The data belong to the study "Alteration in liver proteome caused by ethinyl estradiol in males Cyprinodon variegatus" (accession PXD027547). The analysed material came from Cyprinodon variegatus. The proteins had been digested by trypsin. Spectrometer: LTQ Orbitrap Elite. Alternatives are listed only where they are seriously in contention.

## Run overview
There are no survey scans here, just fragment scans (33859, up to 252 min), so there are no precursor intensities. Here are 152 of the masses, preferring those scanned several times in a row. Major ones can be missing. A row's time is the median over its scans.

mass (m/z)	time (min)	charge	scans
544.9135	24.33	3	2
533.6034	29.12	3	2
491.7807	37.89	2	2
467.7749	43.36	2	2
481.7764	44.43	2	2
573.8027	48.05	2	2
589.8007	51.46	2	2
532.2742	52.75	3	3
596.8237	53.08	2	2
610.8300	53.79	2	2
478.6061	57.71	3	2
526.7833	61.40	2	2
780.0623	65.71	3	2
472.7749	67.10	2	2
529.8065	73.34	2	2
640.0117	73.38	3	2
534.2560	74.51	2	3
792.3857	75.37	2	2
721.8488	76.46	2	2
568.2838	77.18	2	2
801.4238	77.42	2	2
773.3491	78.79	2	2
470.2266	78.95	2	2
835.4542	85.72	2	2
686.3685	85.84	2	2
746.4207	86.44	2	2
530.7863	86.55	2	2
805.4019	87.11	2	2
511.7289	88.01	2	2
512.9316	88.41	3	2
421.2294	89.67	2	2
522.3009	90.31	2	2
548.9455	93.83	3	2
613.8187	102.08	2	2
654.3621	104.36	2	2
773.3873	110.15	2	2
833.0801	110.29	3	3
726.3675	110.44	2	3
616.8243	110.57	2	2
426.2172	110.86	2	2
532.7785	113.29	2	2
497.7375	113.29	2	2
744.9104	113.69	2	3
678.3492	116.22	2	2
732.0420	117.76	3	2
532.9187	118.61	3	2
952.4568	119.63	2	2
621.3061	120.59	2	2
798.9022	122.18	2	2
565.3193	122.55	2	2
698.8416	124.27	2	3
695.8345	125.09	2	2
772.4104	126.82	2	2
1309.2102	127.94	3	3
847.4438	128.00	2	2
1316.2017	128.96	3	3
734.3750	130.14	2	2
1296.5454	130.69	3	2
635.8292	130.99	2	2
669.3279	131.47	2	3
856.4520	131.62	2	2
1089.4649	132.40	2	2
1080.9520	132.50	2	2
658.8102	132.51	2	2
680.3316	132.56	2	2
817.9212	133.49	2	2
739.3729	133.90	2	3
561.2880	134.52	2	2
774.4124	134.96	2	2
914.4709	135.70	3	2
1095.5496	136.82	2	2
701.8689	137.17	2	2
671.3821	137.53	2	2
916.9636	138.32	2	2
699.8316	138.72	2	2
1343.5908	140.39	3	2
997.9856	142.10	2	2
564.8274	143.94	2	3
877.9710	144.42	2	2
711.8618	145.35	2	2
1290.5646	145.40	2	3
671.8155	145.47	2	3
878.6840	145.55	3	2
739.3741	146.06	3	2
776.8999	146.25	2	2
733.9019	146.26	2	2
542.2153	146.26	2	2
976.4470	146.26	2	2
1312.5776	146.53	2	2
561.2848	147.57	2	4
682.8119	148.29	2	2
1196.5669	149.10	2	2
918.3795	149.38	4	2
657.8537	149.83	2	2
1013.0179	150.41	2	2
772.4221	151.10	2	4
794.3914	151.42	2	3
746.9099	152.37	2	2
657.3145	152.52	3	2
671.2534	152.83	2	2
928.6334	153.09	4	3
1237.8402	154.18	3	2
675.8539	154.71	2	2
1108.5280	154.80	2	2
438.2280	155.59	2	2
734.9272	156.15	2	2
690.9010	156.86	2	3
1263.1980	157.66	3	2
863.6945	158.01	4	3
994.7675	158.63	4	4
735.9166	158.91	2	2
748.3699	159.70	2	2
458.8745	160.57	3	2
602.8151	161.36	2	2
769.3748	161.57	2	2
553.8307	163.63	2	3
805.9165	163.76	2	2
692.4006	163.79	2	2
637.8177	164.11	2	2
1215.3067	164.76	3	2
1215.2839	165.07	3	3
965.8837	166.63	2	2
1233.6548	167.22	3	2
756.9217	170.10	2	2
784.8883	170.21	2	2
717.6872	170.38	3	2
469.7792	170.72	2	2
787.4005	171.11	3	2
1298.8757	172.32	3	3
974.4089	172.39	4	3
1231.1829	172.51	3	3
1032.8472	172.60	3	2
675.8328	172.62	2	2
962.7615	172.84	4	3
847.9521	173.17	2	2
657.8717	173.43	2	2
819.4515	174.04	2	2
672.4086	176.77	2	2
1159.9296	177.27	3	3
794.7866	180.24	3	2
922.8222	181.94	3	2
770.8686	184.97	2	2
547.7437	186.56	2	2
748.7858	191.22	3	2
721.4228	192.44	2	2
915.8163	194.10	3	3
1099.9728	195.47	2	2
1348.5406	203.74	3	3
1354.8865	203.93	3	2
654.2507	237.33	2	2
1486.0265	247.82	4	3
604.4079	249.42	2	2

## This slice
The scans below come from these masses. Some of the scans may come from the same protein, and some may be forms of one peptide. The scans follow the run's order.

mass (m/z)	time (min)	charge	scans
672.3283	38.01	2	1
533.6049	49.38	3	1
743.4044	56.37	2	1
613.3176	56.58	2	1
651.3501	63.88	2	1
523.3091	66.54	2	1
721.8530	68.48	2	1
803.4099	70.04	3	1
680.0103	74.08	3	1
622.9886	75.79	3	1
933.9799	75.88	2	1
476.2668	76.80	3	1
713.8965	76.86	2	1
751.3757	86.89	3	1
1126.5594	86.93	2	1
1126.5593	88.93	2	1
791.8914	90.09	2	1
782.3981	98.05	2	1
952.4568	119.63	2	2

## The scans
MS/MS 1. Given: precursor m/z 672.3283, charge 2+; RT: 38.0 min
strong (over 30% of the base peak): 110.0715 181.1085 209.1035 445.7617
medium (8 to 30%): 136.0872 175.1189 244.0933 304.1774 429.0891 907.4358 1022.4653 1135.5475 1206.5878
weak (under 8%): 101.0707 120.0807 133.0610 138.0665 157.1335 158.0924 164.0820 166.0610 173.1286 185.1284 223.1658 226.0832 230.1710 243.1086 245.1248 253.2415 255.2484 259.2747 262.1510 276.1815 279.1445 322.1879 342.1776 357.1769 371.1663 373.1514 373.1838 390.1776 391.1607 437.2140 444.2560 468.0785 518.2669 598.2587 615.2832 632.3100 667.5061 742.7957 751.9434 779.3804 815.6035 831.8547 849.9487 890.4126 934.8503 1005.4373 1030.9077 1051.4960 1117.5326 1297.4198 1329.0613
Candidate: HAIDQFNQQSR (prob. 0.99)
Protein: Aldehyde oxidase 6 (A0A3Q2DJQ9)
Labelled peaks:
y1 175.1189
y2 262.1510
y4 518.2669
y5 632.3100
y6 779.3804
y7 907.4358
y8 1022.4653
y9 1135.5475
y10 1206.5878
b2 209.1035
b3 322.1879
b4 437.2140
y1-NH3 158.0924
y2-NH3 245.1248
y3-NH3 373.1838
y5-NH3 615.2832
y7-NH3 890.4126
y8-NH3 1005.4373
y9-H2O 1117.5326
b3-H2O 304.1774
a2 181.1085
AI-CO internal 157.1335
AI internal 185.1284
NQ internal 243.1086
DQ internal 244.0933
IDQ internal 357.1769
NQQ internal 371.1663
QFN internal 390.1776
DQF internal 391.1607
imm Q 101.0707
imm H 110.0715
imm F 120.0807

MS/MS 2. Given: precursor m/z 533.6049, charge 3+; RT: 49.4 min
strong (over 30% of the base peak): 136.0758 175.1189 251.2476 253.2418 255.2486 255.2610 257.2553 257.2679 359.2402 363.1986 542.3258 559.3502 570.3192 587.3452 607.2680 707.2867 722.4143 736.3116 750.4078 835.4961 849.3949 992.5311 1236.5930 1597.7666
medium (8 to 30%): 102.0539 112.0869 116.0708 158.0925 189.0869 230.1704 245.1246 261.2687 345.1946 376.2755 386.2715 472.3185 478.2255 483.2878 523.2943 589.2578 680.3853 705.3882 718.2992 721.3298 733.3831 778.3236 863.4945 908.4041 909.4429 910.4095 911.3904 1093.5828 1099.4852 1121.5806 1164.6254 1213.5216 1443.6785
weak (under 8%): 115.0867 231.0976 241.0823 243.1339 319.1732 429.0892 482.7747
Candidate: (tmt)-RNSYLEEDTSR (prob. 0.99)
Protein: Phenylalanine-4-hydroxylase (A0A3Q2D4E9)
Labelled peaks:
y1 175.1189
y3 363.1986
y4 478.2255
y5 607.2680
y6 736.3116
y7 849.3949
y9 1099.4852
y10 1213.5216
b1 386.2715
b3 587.3452
b4 750.4078
b5 863.4945
b6 992.5311
b7 1121.5806
y1-NH3 158.0925
y2-NH3 245.1246
y5-H2O 589.2578
y6-H2O 718.2992
b2-NH3 483.2878
b3-NH3 570.3192
b4-NH3 733.3831
a2 472.3185
a3 559.3502
a4 722.4143
a5 835.4961
a7 1093.5828
TS internal 189.0869
LE internal 243.1339
imm E 102.0539
imm R-NH3 112.0869
imm Y 136.0758
whole tag 230.1704

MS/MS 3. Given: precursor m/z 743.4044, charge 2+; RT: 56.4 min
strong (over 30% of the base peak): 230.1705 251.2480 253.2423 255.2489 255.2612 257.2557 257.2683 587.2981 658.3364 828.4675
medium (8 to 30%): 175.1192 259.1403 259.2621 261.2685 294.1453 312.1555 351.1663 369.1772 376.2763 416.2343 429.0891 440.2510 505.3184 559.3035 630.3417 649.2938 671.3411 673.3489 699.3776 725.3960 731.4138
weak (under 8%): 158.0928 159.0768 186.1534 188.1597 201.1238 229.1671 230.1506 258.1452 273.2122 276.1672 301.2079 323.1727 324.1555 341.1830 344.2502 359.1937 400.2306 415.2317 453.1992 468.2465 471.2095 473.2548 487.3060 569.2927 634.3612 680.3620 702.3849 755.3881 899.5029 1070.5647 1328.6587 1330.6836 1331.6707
Candidate: (tmt)-ADGNAPPEEK(tmt) (prob. 0.99)
Protein: GTP-binding protein Rheb (A0A3Q2DLH3)
Labelled peaks:
y1 376.2763
y2 505.3184
y3 634.3612
y4 731.4138
y5 828.4675
y6 899.5029
y8 1070.5647
b1 301.2079
b2 416.2343
b3 473.2548
b4 587.2981
b5 658.3364
b6 755.3881
y2-H2O 487.3060
b4-H2O 569.2927
a1 273.2122
a4 559.3035
a5 630.3417
PPE internal 324.1555
PPEE internal 453.1992
whole tag 230.1705

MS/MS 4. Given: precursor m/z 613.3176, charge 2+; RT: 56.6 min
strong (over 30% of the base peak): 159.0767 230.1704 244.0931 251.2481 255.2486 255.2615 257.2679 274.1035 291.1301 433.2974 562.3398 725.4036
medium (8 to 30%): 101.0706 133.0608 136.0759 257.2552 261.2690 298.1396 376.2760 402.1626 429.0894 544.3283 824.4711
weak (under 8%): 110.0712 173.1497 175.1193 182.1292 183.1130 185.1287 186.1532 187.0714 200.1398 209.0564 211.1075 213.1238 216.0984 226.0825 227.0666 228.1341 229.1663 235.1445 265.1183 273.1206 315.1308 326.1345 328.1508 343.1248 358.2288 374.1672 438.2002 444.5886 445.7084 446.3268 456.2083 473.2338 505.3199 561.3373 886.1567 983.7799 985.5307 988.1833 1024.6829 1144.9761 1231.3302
Candidate: SADQVYEGK(tmt) (prob. 0.99)
Protein: Aldehyde oxidase 6 (A0A3Q2DJQ9)
Labelled peaks:
y1 376.2760
y2 433.2974
y3 562.3398
y4 725.4036
y5 824.4711
b2 159.0767
b3 274.1035
b4 402.1626
y3-H2O 544.3283
a4 374.1672
ADQ internal 315.1308
imm Q 101.0706
imm Y 136.0759
whole tag 230.1704

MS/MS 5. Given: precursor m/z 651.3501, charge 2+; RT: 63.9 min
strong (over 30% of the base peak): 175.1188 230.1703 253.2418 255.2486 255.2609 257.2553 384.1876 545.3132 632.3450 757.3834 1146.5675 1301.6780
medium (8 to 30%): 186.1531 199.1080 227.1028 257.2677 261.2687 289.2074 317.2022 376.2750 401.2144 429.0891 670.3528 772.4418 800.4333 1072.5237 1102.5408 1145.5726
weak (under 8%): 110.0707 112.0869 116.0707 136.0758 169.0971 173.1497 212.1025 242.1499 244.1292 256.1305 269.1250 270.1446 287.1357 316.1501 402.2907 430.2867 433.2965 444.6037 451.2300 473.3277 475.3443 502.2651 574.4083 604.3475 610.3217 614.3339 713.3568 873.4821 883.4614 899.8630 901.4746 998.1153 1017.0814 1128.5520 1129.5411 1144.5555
Candidate: (tmt)-SLDSPATPER (prob. 0.99)
Protein: Aldehyde oxidase 6 (A0A3Q2DJQ9)
Labelled peaks:
y1 175.1188
y3 401.2144
y4 502.2651
y6 670.3528
y7 757.3834
b1 317.2022
b2 430.2867
b3 545.3132
b4 632.3450
b6 800.4333
b7 901.4746
y2-NH3 287.1357
y3-NH3 384.1876
b4-H2O 614.3339
a1 289.2074
a2 402.2907
a4 604.3475
a6 772.4418
a7 873.4821
SPA internal 256.1305
PAT internal 270.1446
LDS internal 316.1501
imm R-NH3 112.0869
whole tag 230.1703

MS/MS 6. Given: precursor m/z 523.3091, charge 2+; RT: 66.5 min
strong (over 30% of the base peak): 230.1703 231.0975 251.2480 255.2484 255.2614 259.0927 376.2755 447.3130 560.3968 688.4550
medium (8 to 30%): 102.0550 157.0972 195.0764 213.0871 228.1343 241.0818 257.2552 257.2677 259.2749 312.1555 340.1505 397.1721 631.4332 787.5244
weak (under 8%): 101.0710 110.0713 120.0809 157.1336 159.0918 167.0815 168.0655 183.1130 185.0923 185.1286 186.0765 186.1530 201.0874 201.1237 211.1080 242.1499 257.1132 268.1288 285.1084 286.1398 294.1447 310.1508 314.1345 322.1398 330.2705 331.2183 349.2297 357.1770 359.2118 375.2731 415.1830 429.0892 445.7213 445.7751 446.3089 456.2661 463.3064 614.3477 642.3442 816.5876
Candidate: EEVGALAK(tmt) (prob. 0.99)
Protein: Phenylalanine-4-hydroxylase (A0A3Q2D4E9)
Labelled peaks:
y1 376.2755
y2 447.3130
y3 560.3968
y4 631.4332
y5 688.4550
y6 787.5244
b2 259.0927
b4 415.1830
b2-H2O 241.0818
b3-H2O 340.1505
b4-H2O 397.1721
a1 102.0550
a2 231.0975
VG internal 157.0972
AL-CO internal 157.1336
AL internal 185.1286
VGA internal 228.1343
GAL internal 242.1499
EVG-H2O internal 268.1288
EVG internal 286.1398
EVGA internal 357.1770
whole tag 230.1703

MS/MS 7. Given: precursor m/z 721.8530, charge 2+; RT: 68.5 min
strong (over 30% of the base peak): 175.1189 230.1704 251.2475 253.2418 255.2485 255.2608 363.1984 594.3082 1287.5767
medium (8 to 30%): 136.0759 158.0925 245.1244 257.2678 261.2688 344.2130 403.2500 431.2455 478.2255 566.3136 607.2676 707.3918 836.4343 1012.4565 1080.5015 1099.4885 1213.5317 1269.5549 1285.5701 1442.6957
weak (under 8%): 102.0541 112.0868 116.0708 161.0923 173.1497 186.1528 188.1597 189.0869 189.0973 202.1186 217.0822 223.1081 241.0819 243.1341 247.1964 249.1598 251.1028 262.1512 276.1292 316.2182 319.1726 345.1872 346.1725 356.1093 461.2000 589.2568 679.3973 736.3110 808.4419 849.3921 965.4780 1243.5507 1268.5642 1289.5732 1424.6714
Against scan 2, this peptide measures about 156.10 Da lighter. Shared peaks include scan 2's y1, y3, y4, y5, y6, y7 and y9. Shifted by that mass: that scan's b3 to 431.2455 (b2 here), b4 to 594.3082 (b3 here), b5 to 707.3918 (b4 here), b6 to 836.4343 (b5 here), b7 to 965.4780 (b6 here).
Candidate: (tmt)-NSYLEEDTSR (prob. 0.99)
Protein: Phenylalanine-4-hydroxylase (A0A3Q2D4E9)
Labelled peaks:
y1 175.1189
y2 262.1512
y3 363.1984
y4 478.2255
y5 607.2676
y6 736.3110
y7 849.3921
y8 1012.4565
y9 1099.4885
b1 344.2130
b2 431.2455
b3 594.3082
b4 707.3918
b5 836.4343
b6 965.4780
b7 1080.5015
y1-NH3 158.0925
y2-NH3 245.1244
y3-H2O 345.1872
y3-NH3 346.1725
y4-NH3 461.2000
y5-H2O 589.2568
a1 316.2182
a2 403.2500
a3 566.3136
a4 679.3973
a5 808.4419
precursor 1442.6957
TS-CO internal 161.0923
TS internal 189.0869
DT internal 217.0822
SY-CO internal 223.1081
LE internal 243.1341
SY internal 251.1028
imm E 102.0541
imm R-NH3 112.0868
imm Y 136.0759
whole tag 230.1704

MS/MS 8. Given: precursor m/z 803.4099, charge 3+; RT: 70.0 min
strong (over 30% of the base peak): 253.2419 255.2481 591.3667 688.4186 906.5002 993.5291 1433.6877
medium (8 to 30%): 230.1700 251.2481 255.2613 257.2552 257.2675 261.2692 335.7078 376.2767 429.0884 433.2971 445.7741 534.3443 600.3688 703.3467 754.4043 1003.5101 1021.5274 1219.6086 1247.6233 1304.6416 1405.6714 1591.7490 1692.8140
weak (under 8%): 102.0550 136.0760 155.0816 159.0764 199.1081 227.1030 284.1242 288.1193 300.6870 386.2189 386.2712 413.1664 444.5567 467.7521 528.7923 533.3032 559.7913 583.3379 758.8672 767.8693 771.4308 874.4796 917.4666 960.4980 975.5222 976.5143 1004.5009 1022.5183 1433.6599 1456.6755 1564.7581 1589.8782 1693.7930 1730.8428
Candidate: (tmt)-RVN(deam)GNYSPEGETGEPGTGK(tmt) (prob. 0.95)
Protein: Phenylalanine-4-hydroxylase (A0A3Q2D4E9)
Labelled peaks:
y1 376.2767
y2 433.2971
y3 534.3443
y4 591.3667
y5 688.4186
y7 874.4796
y8 975.5222
b1 386.2712
b3 600.3688
b3 2+ 300.6870
b5 771.4308
b5 2+ 386.2189
b6 2+ 467.7521
b7 1021.5274
b8 2+ 559.7913
b9 1247.6233
b10 1304.6416
b11 1433.6877
b12 2+ 767.8693
b13 1591.7490
y5-H2O 2+ 335.7078
b3-NH3 583.3379
b5-NH3 754.4043
b6-NH3 917.4666
b7-H2O 1003.5101
b7-NH3 1004.5009
b12-H2O 2+ 758.8672
a7 993.5291
PG internal 155.0816
TG internal 159.0764
PE-CO internal 199.1081
PE internal 227.1030
PEG internal 284.1242
GET internal 288.1193
PEGE internal 413.1664
imm E 102.0550
imm Y 136.0760
whole tag 230.1700

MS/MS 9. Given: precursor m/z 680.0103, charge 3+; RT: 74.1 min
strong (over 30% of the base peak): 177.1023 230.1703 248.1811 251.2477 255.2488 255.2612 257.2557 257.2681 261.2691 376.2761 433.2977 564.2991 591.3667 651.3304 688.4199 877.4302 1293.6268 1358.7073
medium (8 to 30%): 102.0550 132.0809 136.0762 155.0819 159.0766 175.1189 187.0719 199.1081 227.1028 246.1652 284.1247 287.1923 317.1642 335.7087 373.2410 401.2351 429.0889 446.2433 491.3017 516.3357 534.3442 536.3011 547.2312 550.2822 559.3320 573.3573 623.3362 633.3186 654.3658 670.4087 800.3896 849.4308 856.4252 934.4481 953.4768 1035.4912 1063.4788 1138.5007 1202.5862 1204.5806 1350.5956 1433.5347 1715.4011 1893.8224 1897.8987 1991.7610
Relative to scan 8, the neutral mass is about 370.20 Da lighter. The peaks in common include that scan's y1, y2, y3, y4 and y5. Shifted by that mass: that scan's b5 to 401.2351 (b2 here), b7 to 651.3304 (b4 here), b9 to 877.4302 (b6 here), b10 to 934.4481 (b7 here).
Candidate: (tmt)-GNYSPEGETGEPGTGK(tmt) (prob. 0.99)
Protein: Phenylalanine-4-hydroxylase (A0A3Q2D4E9)
Labelled peaks:
y1 376.2761
y2 433.2977
y3 534.3442
y4 591.3667
y5 688.4199
b1 287.1923
b2 401.2351
b3 564.2991
b4 651.3304
b6 877.4302
b7 934.4481
b11 1350.5956
y3-H2O 516.3357
y4-H2O 573.3573
y5-H2O 670.4087
y5-H2O 2+ 335.7087
b4-H2O 633.3186
a2 373.2410
a3 536.3011
a4 623.3362
a6 849.4308
PEG internal 284.1247
imm E 102.0550
imm Y 136.0762
whole tag 230.1703

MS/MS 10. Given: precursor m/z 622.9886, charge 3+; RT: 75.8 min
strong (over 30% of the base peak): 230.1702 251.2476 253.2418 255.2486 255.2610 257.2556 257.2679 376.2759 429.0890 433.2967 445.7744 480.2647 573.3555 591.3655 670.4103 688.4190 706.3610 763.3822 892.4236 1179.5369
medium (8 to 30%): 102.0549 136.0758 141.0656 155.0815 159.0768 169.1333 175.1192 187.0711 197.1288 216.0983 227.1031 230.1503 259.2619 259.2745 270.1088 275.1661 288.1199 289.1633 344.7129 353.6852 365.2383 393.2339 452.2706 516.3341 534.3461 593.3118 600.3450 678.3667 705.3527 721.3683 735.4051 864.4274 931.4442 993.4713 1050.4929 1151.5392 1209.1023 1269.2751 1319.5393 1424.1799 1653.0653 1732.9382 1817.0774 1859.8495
Relative to scan 9, the neutral mass is about 171.07 Da lighter. Recurring here: scan 9's y1, y2, y3, y4 and y5. Shifted by that mass: scan 9's b3 to 393.2339 (b1 here), b4 to 480.2647 (b2 here), b6 to 706.3610 (b4 here), b7 to 763.3822 (b5 here), b11 to 1179.5369 (b9 here).
Candidate: (tmt)-YSPEGETGEPGTGK(tmt) (prob. 0.99)
Protein: Phenylalanine-4-hydroxylase (A0A3Q2D4E9)
Labelled peaks:
y1 376.2759
y2 433.2967
y3 534.3461
y4 591.3655
y5 688.4190
y5 2+ 344.7129
b1 393.2339
b2 480.2647
b4 706.3610
b5 763.3822
b6 892.4236
b7 993.4713
b8 1050.4929
b9 1179.5369
y3-H2O 516.3341
y4-H2O 573.3555
y5-H2O 670.4103
a1 365.2383
a2 452.2706
a4 678.3667
a6 864.4274
a9 1151.5392
TG-H2O internal 141.0656
PG internal 155.0815
TG internal 159.0768
EG internal 187.0711
GTG internal 216.0983
PE internal 227.1031
GET-H2O internal 270.1088
GET internal 288.1199
imm E 102.0549
imm Y 136.0758
whole tag 230.1702

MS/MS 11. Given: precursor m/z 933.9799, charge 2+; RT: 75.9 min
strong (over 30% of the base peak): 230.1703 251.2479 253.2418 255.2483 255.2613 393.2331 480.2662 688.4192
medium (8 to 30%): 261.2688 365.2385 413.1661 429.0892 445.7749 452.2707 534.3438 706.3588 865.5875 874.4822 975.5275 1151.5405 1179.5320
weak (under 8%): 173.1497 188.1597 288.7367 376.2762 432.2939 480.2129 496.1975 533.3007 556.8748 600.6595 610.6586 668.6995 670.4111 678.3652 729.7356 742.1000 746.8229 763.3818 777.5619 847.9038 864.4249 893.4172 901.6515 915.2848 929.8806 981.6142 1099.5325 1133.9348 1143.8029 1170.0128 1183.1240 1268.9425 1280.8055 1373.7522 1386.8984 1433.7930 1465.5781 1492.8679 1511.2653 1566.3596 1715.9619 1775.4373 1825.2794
The same neutral mass as scan 10, in a different charge state and at about the same time. The peaks in common include scan 10's b1, b2, b4, b5, b9, y1, y3 and y5.
Candidate: (tmt)-YSPEGETGEPGTGK(tmt) (prob. 0.99)
Protein: Phenylalanine-4-hydroxylase (A0A3Q2D4E9)
Labelled peaks:
y1 376.2762
y3 534.3438
y5 688.4192
y7 874.4822
y8 975.5275
b1 393.2331
b2 480.2662
b4 706.3588
b5 763.3818
b9 1179.5320
y5-H2O 670.4111
a1 365.2385
a2 452.2707
a4 678.3652
a9 1151.5405
PEGE internal 413.1661
whole tag 230.1703

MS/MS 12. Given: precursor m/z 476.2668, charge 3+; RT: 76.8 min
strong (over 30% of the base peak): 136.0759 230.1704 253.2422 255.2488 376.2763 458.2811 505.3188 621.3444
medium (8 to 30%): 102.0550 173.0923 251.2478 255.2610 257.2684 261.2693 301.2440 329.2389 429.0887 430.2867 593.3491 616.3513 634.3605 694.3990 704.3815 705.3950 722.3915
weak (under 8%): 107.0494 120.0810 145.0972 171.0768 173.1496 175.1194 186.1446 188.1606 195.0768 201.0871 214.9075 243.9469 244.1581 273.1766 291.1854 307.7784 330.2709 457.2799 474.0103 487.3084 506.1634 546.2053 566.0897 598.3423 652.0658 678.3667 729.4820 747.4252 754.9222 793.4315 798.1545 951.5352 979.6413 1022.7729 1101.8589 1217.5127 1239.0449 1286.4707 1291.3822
Candidate: (tmt)-VEYTAEEK(tmt) (prob. 0.99)
Protein: Phenylalanine-4-hydroxylase (A0A3Q2D4E9)
Labelled peaks:
y1 376.2763
y2 505.3188
y3 634.3605
y4 705.3950
b1 329.2389
b2 458.2811
b3 621.3444
b4 722.3915
b5 793.4315
y2-H2O 487.3084
y2-H2O 2+ 244.1581
y3-H2O 616.3513
b4-H2O 704.3815
a1 301.2440
a2 430.2867
a3 593.3491
a4 694.3990
TA-CO internal 145.0972
TA internal 173.0923
AE internal 201.0871
imm E 102.0550
imm Y 136.0759
whole tag 230.1704

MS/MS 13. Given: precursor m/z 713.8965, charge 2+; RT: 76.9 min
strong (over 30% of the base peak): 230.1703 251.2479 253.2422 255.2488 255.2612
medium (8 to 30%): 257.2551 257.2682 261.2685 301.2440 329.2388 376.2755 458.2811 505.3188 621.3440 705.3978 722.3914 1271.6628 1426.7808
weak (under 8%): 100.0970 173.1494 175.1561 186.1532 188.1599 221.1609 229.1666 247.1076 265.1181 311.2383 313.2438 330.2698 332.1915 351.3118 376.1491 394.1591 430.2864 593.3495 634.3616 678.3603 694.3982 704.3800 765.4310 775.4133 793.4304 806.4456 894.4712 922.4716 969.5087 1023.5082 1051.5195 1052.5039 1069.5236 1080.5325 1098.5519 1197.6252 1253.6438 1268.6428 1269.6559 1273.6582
Same neutral mass as scan 12, in a different charge state and at about the same time. The peaks in common include that scan's b2, b3, b4, b5, y1, y2, y3 and y4.
Candidate: (tmt)-VEYTAEEK(tmt) (prob. 0.99)
Protein: Phenylalanine-4-hydroxylase (A0A3Q2D4E9)
Labelled peaks:
y1 376.2755
y2 505.3188
y3 634.3616
y4 705.3978
y5 806.4456
y6 969.5087
y7 1098.5519
b1 329.2388
b2 458.2811
b3 621.3440
b4 722.3914
b5 793.4304
b6 922.4716
b7 1051.5195
y7-H2O 1080.5325
b4-H2O 704.3800
b5-H2O 775.4133
a1 301.2440
a2 430.2864
a3 593.3495
a4 694.3982
a5 765.4310
a6 894.4712
precursor 1426.7808
EYT-H2O internal 376.1491
EYT internal 394.1591
whole tag 230.1703

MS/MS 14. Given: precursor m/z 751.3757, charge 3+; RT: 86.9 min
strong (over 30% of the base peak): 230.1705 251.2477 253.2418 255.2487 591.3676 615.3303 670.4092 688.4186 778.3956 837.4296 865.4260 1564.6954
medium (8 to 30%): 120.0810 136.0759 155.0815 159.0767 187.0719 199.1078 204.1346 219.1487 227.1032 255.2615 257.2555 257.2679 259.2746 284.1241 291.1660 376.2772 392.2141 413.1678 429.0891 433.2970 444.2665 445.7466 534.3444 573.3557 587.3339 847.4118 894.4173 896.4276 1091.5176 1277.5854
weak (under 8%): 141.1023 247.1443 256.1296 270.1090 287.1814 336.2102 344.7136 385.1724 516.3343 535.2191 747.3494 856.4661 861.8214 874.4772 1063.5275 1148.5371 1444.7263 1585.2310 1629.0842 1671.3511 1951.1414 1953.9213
Relative to scan 8, this peptide measures about 156.10 Da lighter. Shared peaks include that scan's y1, y2, y3, y4, y5 and y7. Moved by the same mass: scan 8's b3 to 444.2665 (b2 here), b5 to 615.3303 (b4 here), b7 to 865.4260 (b6 here), b9 to 1091.5176 (b8 here), b10 to 1148.5371 (b9 here).
Candidate: (tmt)-VN(deam)GNYSPEGETGEPGTGK(tmt) (prob. 0.98)
Protein: Phenylalanine-4-hydroxylase (A0A3Q2D4E9)
Labelled peaks:
y1 376.2772
y2 433.2970
y3 534.3444
y4 591.3676
y5 688.4186
y5 2+ 344.7136
y7 874.4772
b2 444.2665
b4 615.3303
b5 778.3956
b6 865.4260
b8 1091.5176
b9 1148.5371
b10 1277.5854
b13 1564.6954
y3-H2O 516.3343
y4-H2O 573.3557
y4-H2O 2+ 287.1814
y5-H2O 670.4092
y7-H2O 856.4661
b6-H2O 847.4118
a4 587.3339
a6 837.4296
a8 1063.5275
PG internal 155.0815
TG internal 159.0767
EG internal 187.0719
PE-CO internal 199.1078
PE internal 227.1032
PGT internal 256.1296
PEG internal 284.1241
TGEP internal 385.1724
PEGE internal 413.1678
imm Y 136.0759
whole tag 230.1705

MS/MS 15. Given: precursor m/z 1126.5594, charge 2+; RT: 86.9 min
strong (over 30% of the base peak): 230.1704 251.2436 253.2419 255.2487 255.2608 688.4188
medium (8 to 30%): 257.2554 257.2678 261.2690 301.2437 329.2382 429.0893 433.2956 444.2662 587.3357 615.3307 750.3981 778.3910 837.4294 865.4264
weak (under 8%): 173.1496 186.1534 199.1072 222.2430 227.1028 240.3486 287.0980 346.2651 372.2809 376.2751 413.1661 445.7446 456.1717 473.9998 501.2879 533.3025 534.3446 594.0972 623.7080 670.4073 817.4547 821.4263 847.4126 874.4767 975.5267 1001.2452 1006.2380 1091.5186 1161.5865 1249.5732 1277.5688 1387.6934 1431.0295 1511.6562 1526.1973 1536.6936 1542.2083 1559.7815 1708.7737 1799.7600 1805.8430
The same neutral mass as scan 14, at another charge and at about the same time. The peaks in common include scan 14's b6, b8, b10, y1, y2, y3, y5 and y7.
Candidate: (tmt)-VN(deam)GNYSPEGETGEPGTGK(tmt) (prob. 0.99)
Protein: Phenylalanine-4-hydroxylase (A0A3Q2D4E9)
Labelled peaks:
y1 376.2751
y2 433.2956
y3 534.3446
y5 688.4188
y6 817.4547
y7 874.4767
y8 975.5267
y10 1161.5865
y12 1387.6934
b1 329.2382
b2 444.2662
b3 501.2879
b4 615.3307
b5 778.3910
b6 865.4264
b8 1091.5186
b10 1277.5688
y5-H2O 670.4073
b6-H2O 847.4126
a1 301.2437
a4 587.3357
a5 750.3981
a6 837.4294
N(deam)GN internal 287.0980
PEGE internal 413.1661
whole tag 230.1704

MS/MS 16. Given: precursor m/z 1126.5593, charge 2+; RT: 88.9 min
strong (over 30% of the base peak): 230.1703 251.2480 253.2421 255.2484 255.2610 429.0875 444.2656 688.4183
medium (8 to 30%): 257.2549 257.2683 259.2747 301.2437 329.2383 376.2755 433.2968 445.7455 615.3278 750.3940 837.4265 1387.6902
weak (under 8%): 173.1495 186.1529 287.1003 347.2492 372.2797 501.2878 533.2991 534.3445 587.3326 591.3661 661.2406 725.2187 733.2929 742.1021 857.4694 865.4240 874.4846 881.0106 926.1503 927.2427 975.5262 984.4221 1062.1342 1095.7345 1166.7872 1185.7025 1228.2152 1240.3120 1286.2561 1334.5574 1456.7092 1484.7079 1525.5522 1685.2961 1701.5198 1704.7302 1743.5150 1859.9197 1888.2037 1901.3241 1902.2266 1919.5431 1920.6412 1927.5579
Same precursor as scan 15, but 2 min later. Recurring here: scan 15's b6, y1, y2, y3, y5, y7, y8 and y12.
Candidate: (tmt)-VN(deam)GNYSPEGETGEPGTGK(tmt) (prob. 0.99)
Protein: Phenylalanine-4-hydroxylase (A0A3Q2D4E9)
Labelled peaks:
y1 376.2755
y2 433.2968
y3 534.3445
y4 591.3661
y5 688.4183
y7 874.4846
y8 975.5262
y12 1387.6902
b1 329.2383
b2 444.2656
b3 501.2878
b4 615.3278
b6 865.4240
y13-H2O 1456.7092
a1 301.2437
a4 587.3326
a6 837.4265
N(deam)GN internal 287.1003
whole tag 230.1703

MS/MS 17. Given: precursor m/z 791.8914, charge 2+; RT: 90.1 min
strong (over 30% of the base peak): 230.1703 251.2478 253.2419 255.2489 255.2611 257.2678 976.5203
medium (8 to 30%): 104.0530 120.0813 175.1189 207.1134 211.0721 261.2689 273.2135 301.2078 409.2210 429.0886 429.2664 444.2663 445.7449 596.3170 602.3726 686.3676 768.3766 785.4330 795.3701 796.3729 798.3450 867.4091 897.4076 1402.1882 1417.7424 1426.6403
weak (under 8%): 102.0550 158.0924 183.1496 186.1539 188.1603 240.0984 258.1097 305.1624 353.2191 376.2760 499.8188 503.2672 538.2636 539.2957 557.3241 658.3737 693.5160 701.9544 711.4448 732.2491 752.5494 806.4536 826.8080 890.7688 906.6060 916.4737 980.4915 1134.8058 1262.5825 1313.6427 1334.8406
Candidate: (tmt)-AQQEVMEESFR (prob. 0.99)
Protein: AIG1-type G domain-containing protein (A0A3Q2DP00)
Labelled peaks:
y1 175.1189
y3 409.2210
y4 538.2636
y6 798.3450
y7 897.4076
b1 301.2078
b2 429.2664
b3 557.3241
b4 686.3676
b5 785.4330
b6 916.4737
y1-NH3 158.0924
y2-NH3 305.1624
a1 273.2135
a4 658.3737
imm E 102.0550
imm M 104.0530
imm F 120.0813
whole tag 230.1703

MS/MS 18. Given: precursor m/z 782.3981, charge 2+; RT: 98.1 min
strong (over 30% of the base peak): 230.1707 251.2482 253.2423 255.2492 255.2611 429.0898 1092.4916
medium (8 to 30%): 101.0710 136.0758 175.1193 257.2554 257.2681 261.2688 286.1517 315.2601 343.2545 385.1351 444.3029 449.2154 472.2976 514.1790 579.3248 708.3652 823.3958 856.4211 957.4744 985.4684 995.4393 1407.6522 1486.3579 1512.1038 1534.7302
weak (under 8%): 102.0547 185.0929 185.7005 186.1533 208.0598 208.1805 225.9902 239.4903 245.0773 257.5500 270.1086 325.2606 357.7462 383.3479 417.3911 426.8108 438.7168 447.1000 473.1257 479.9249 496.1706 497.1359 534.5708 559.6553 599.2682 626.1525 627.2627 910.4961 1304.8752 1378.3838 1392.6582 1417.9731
Candidate: (tmt)-LEPGDDELYQR (prob. 0.99)
Protein: NADH dehydrogenase [ubiquinone] 1 alpha subcomplex assembly factor 3 (A0A3Q2CP62)
Labelled peaks:
y1 175.1193
y4 579.3248
y5 708.3652
y6 823.3958
y8 995.4393
y9 1092.4916
b1 343.2545
b2 472.2976
b6 856.4211
b7 985.4684
y2-NH3 286.1517
y3-NH3 449.2154
a1 315.2601
a2 444.3029
a7 957.4744
PGD internal 270.1086
PGDD internal 385.1351
PGDDE internal 514.1790
PGDDEL internal 627.2627
imm Q 101.0710
imm E 102.0547
imm Y 136.0758
whole tag 230.1707

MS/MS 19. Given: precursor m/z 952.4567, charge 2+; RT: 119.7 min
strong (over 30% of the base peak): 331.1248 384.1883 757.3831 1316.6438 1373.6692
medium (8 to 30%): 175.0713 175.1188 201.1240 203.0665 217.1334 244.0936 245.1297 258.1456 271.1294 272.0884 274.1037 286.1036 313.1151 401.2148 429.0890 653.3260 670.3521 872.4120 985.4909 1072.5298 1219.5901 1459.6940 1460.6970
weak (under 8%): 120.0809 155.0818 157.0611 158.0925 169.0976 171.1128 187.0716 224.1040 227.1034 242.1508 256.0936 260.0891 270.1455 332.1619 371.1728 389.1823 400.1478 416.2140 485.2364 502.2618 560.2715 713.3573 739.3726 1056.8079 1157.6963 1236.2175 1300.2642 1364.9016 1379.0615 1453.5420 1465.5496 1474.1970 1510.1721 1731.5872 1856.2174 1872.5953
Relative to scan 5, the neutral mass is about 602.21 Da heavier. Shared peaks include that scan's y1, y3, y4, y6 and y7.
Candidate: SDAGLSGPFSLDSPATPER (prob. 0.99)
Protein: Aldehyde oxidase 6 (A0A3Q2DJQ9)
Labelled peaks:
y1 175.1188
y3 401.2148
y4 502.2618
y6 670.3521
y7 757.3831
y8 872.4120
y9 985.4909
y10 1072.5298
y11 1219.5901
y12 1316.6438
y13 1373.6692
y14 1460.6970
b2 203.0665
b3 274.1037
b4 331.1248
y1-NH3 158.0925
y3-NH3 384.1883
y4-NH3 485.2364
y6-NH3 653.3260
y7-H2O 739.3726
b3-H2O 256.0936
b4-H2O 313.1151
a2 175.0713
GP internal 155.0818
PA internal 169.0976
GL internal 171.1128
DA internal 187.0716
LS internal 201.1240
PF-CO internal 217.1334
PE internal 227.1034
AGL internal 242.1508
DAG internal 244.0936
PF internal 245.1297
GLS internal 258.1456
PAT internal 270.1455
PFS internal 332.1619
SGPF internal 389.1823
PFSLD internal 560.2715
imm F 120.0809

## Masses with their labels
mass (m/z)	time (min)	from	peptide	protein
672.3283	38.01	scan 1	HAIDQFNQQSR	Aldehyde oxidase 6 (A0A3Q2DJQ9)
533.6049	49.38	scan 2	(tmt)-RNSYLEEDTSR	Phenylalanine-4-hydroxylase (A0A3Q2D4E9)
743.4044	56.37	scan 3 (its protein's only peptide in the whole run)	(tmt)-ADGNAPPEEK(tmt)	GTP-binding protein Rheb (A0A3Q2DLH3) (rests on one peptide)
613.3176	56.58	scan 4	SADQVYEGK(tmt)	Aldehyde oxidase 6 (A0A3Q2DJQ9)
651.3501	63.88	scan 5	(tmt)-SLDSPATPER	Aldehyde oxidase 6 (A0A3Q2DJQ9)
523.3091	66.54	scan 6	EEVGALAK(tmt)	Phenylalanine-4-hydroxylase (A0A3Q2D4E9)
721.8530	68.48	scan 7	(tmt)-NSYLEEDTSR	Phenylalanine-4-hydroxylase (A0A3Q2D4E9)
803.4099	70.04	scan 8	(tmt)-RVN(deam)GNYSPEGETGEPGTGK(tmt)	Phenylalanine-4-hydroxylase (A0A3Q2D4E9)
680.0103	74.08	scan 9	(tmt)-GNYSPEGETGEPGTGK(tmt)	Phenylalanine-4-hydroxylase (A0A3Q2D4E9)
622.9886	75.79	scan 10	(tmt)-YSPEGETGEPGTGK(tmt)	Phenylalanine-4-hydroxylase (A0A3Q2D4E9)
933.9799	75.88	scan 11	(tmt)-YSPEGETGEPGTGK(tmt)	Phenylalanine-4-hydroxylase (A0A3Q2D4E9)
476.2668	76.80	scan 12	(tmt)-VEYTAEEK(tmt)	Phenylalanine-4-hydroxylase (A0A3Q2D4E9)
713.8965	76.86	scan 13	(tmt)-VEYTAEEK(tmt)	Phenylalanine-4-hydroxylase (A0A3Q2D4E9)
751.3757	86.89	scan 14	(tmt)-VN(deam)GNYSPEGETGEPGTGK(tmt)	Phenylalanine-4-hydroxylase (A0A3Q2D4E9)
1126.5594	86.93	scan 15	(tmt)-VN(deam)GNYSPEGETGEPGTGK(tmt)	Phenylalanine-4-hydroxylase (A0A3Q2D4E9)
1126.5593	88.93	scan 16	(tmt)-VN(deam)GNYSPEGETGEPGTGK(tmt)	Phenylalanine-4-hydroxylase (A0A3Q2D4E9)
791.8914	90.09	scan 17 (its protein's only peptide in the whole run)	(tmt)-AQQEVMEESFR	AIG1-type G domain-containing protein (A0A3Q2DP00) (rests on one peptide)
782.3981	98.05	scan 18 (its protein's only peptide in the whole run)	(tmt)-LEPGDDELYQR	NADH dehydrogenase [ubiquinone] 1 alpha subcomplex assembly factor 3 (A0A3Q2CP62) (rests on one peptide)
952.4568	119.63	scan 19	SDAGLSGPFSLDSPATPER	Aldehyde oxidase 6 (A0A3Q2DJQ9)

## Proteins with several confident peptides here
- Scans 1, 4, 5 and 19: 4 peptides of Aldehyde oxidase 6 (A0A3Q2DJQ9). These scans cover residues 728-736, 985-995 and 1286-1304 of its 1332 residues.
- Scans 2, 6, 7, 8, 9, 10, 11, 12, 13, 14, 15 and 16: 8 peptides of Phenylalanine-4-hydroxylase (A0A3Q2D4E9). These scans cover residues 25-43, 45-55, 68-75 and 202-209 of its 477 residues.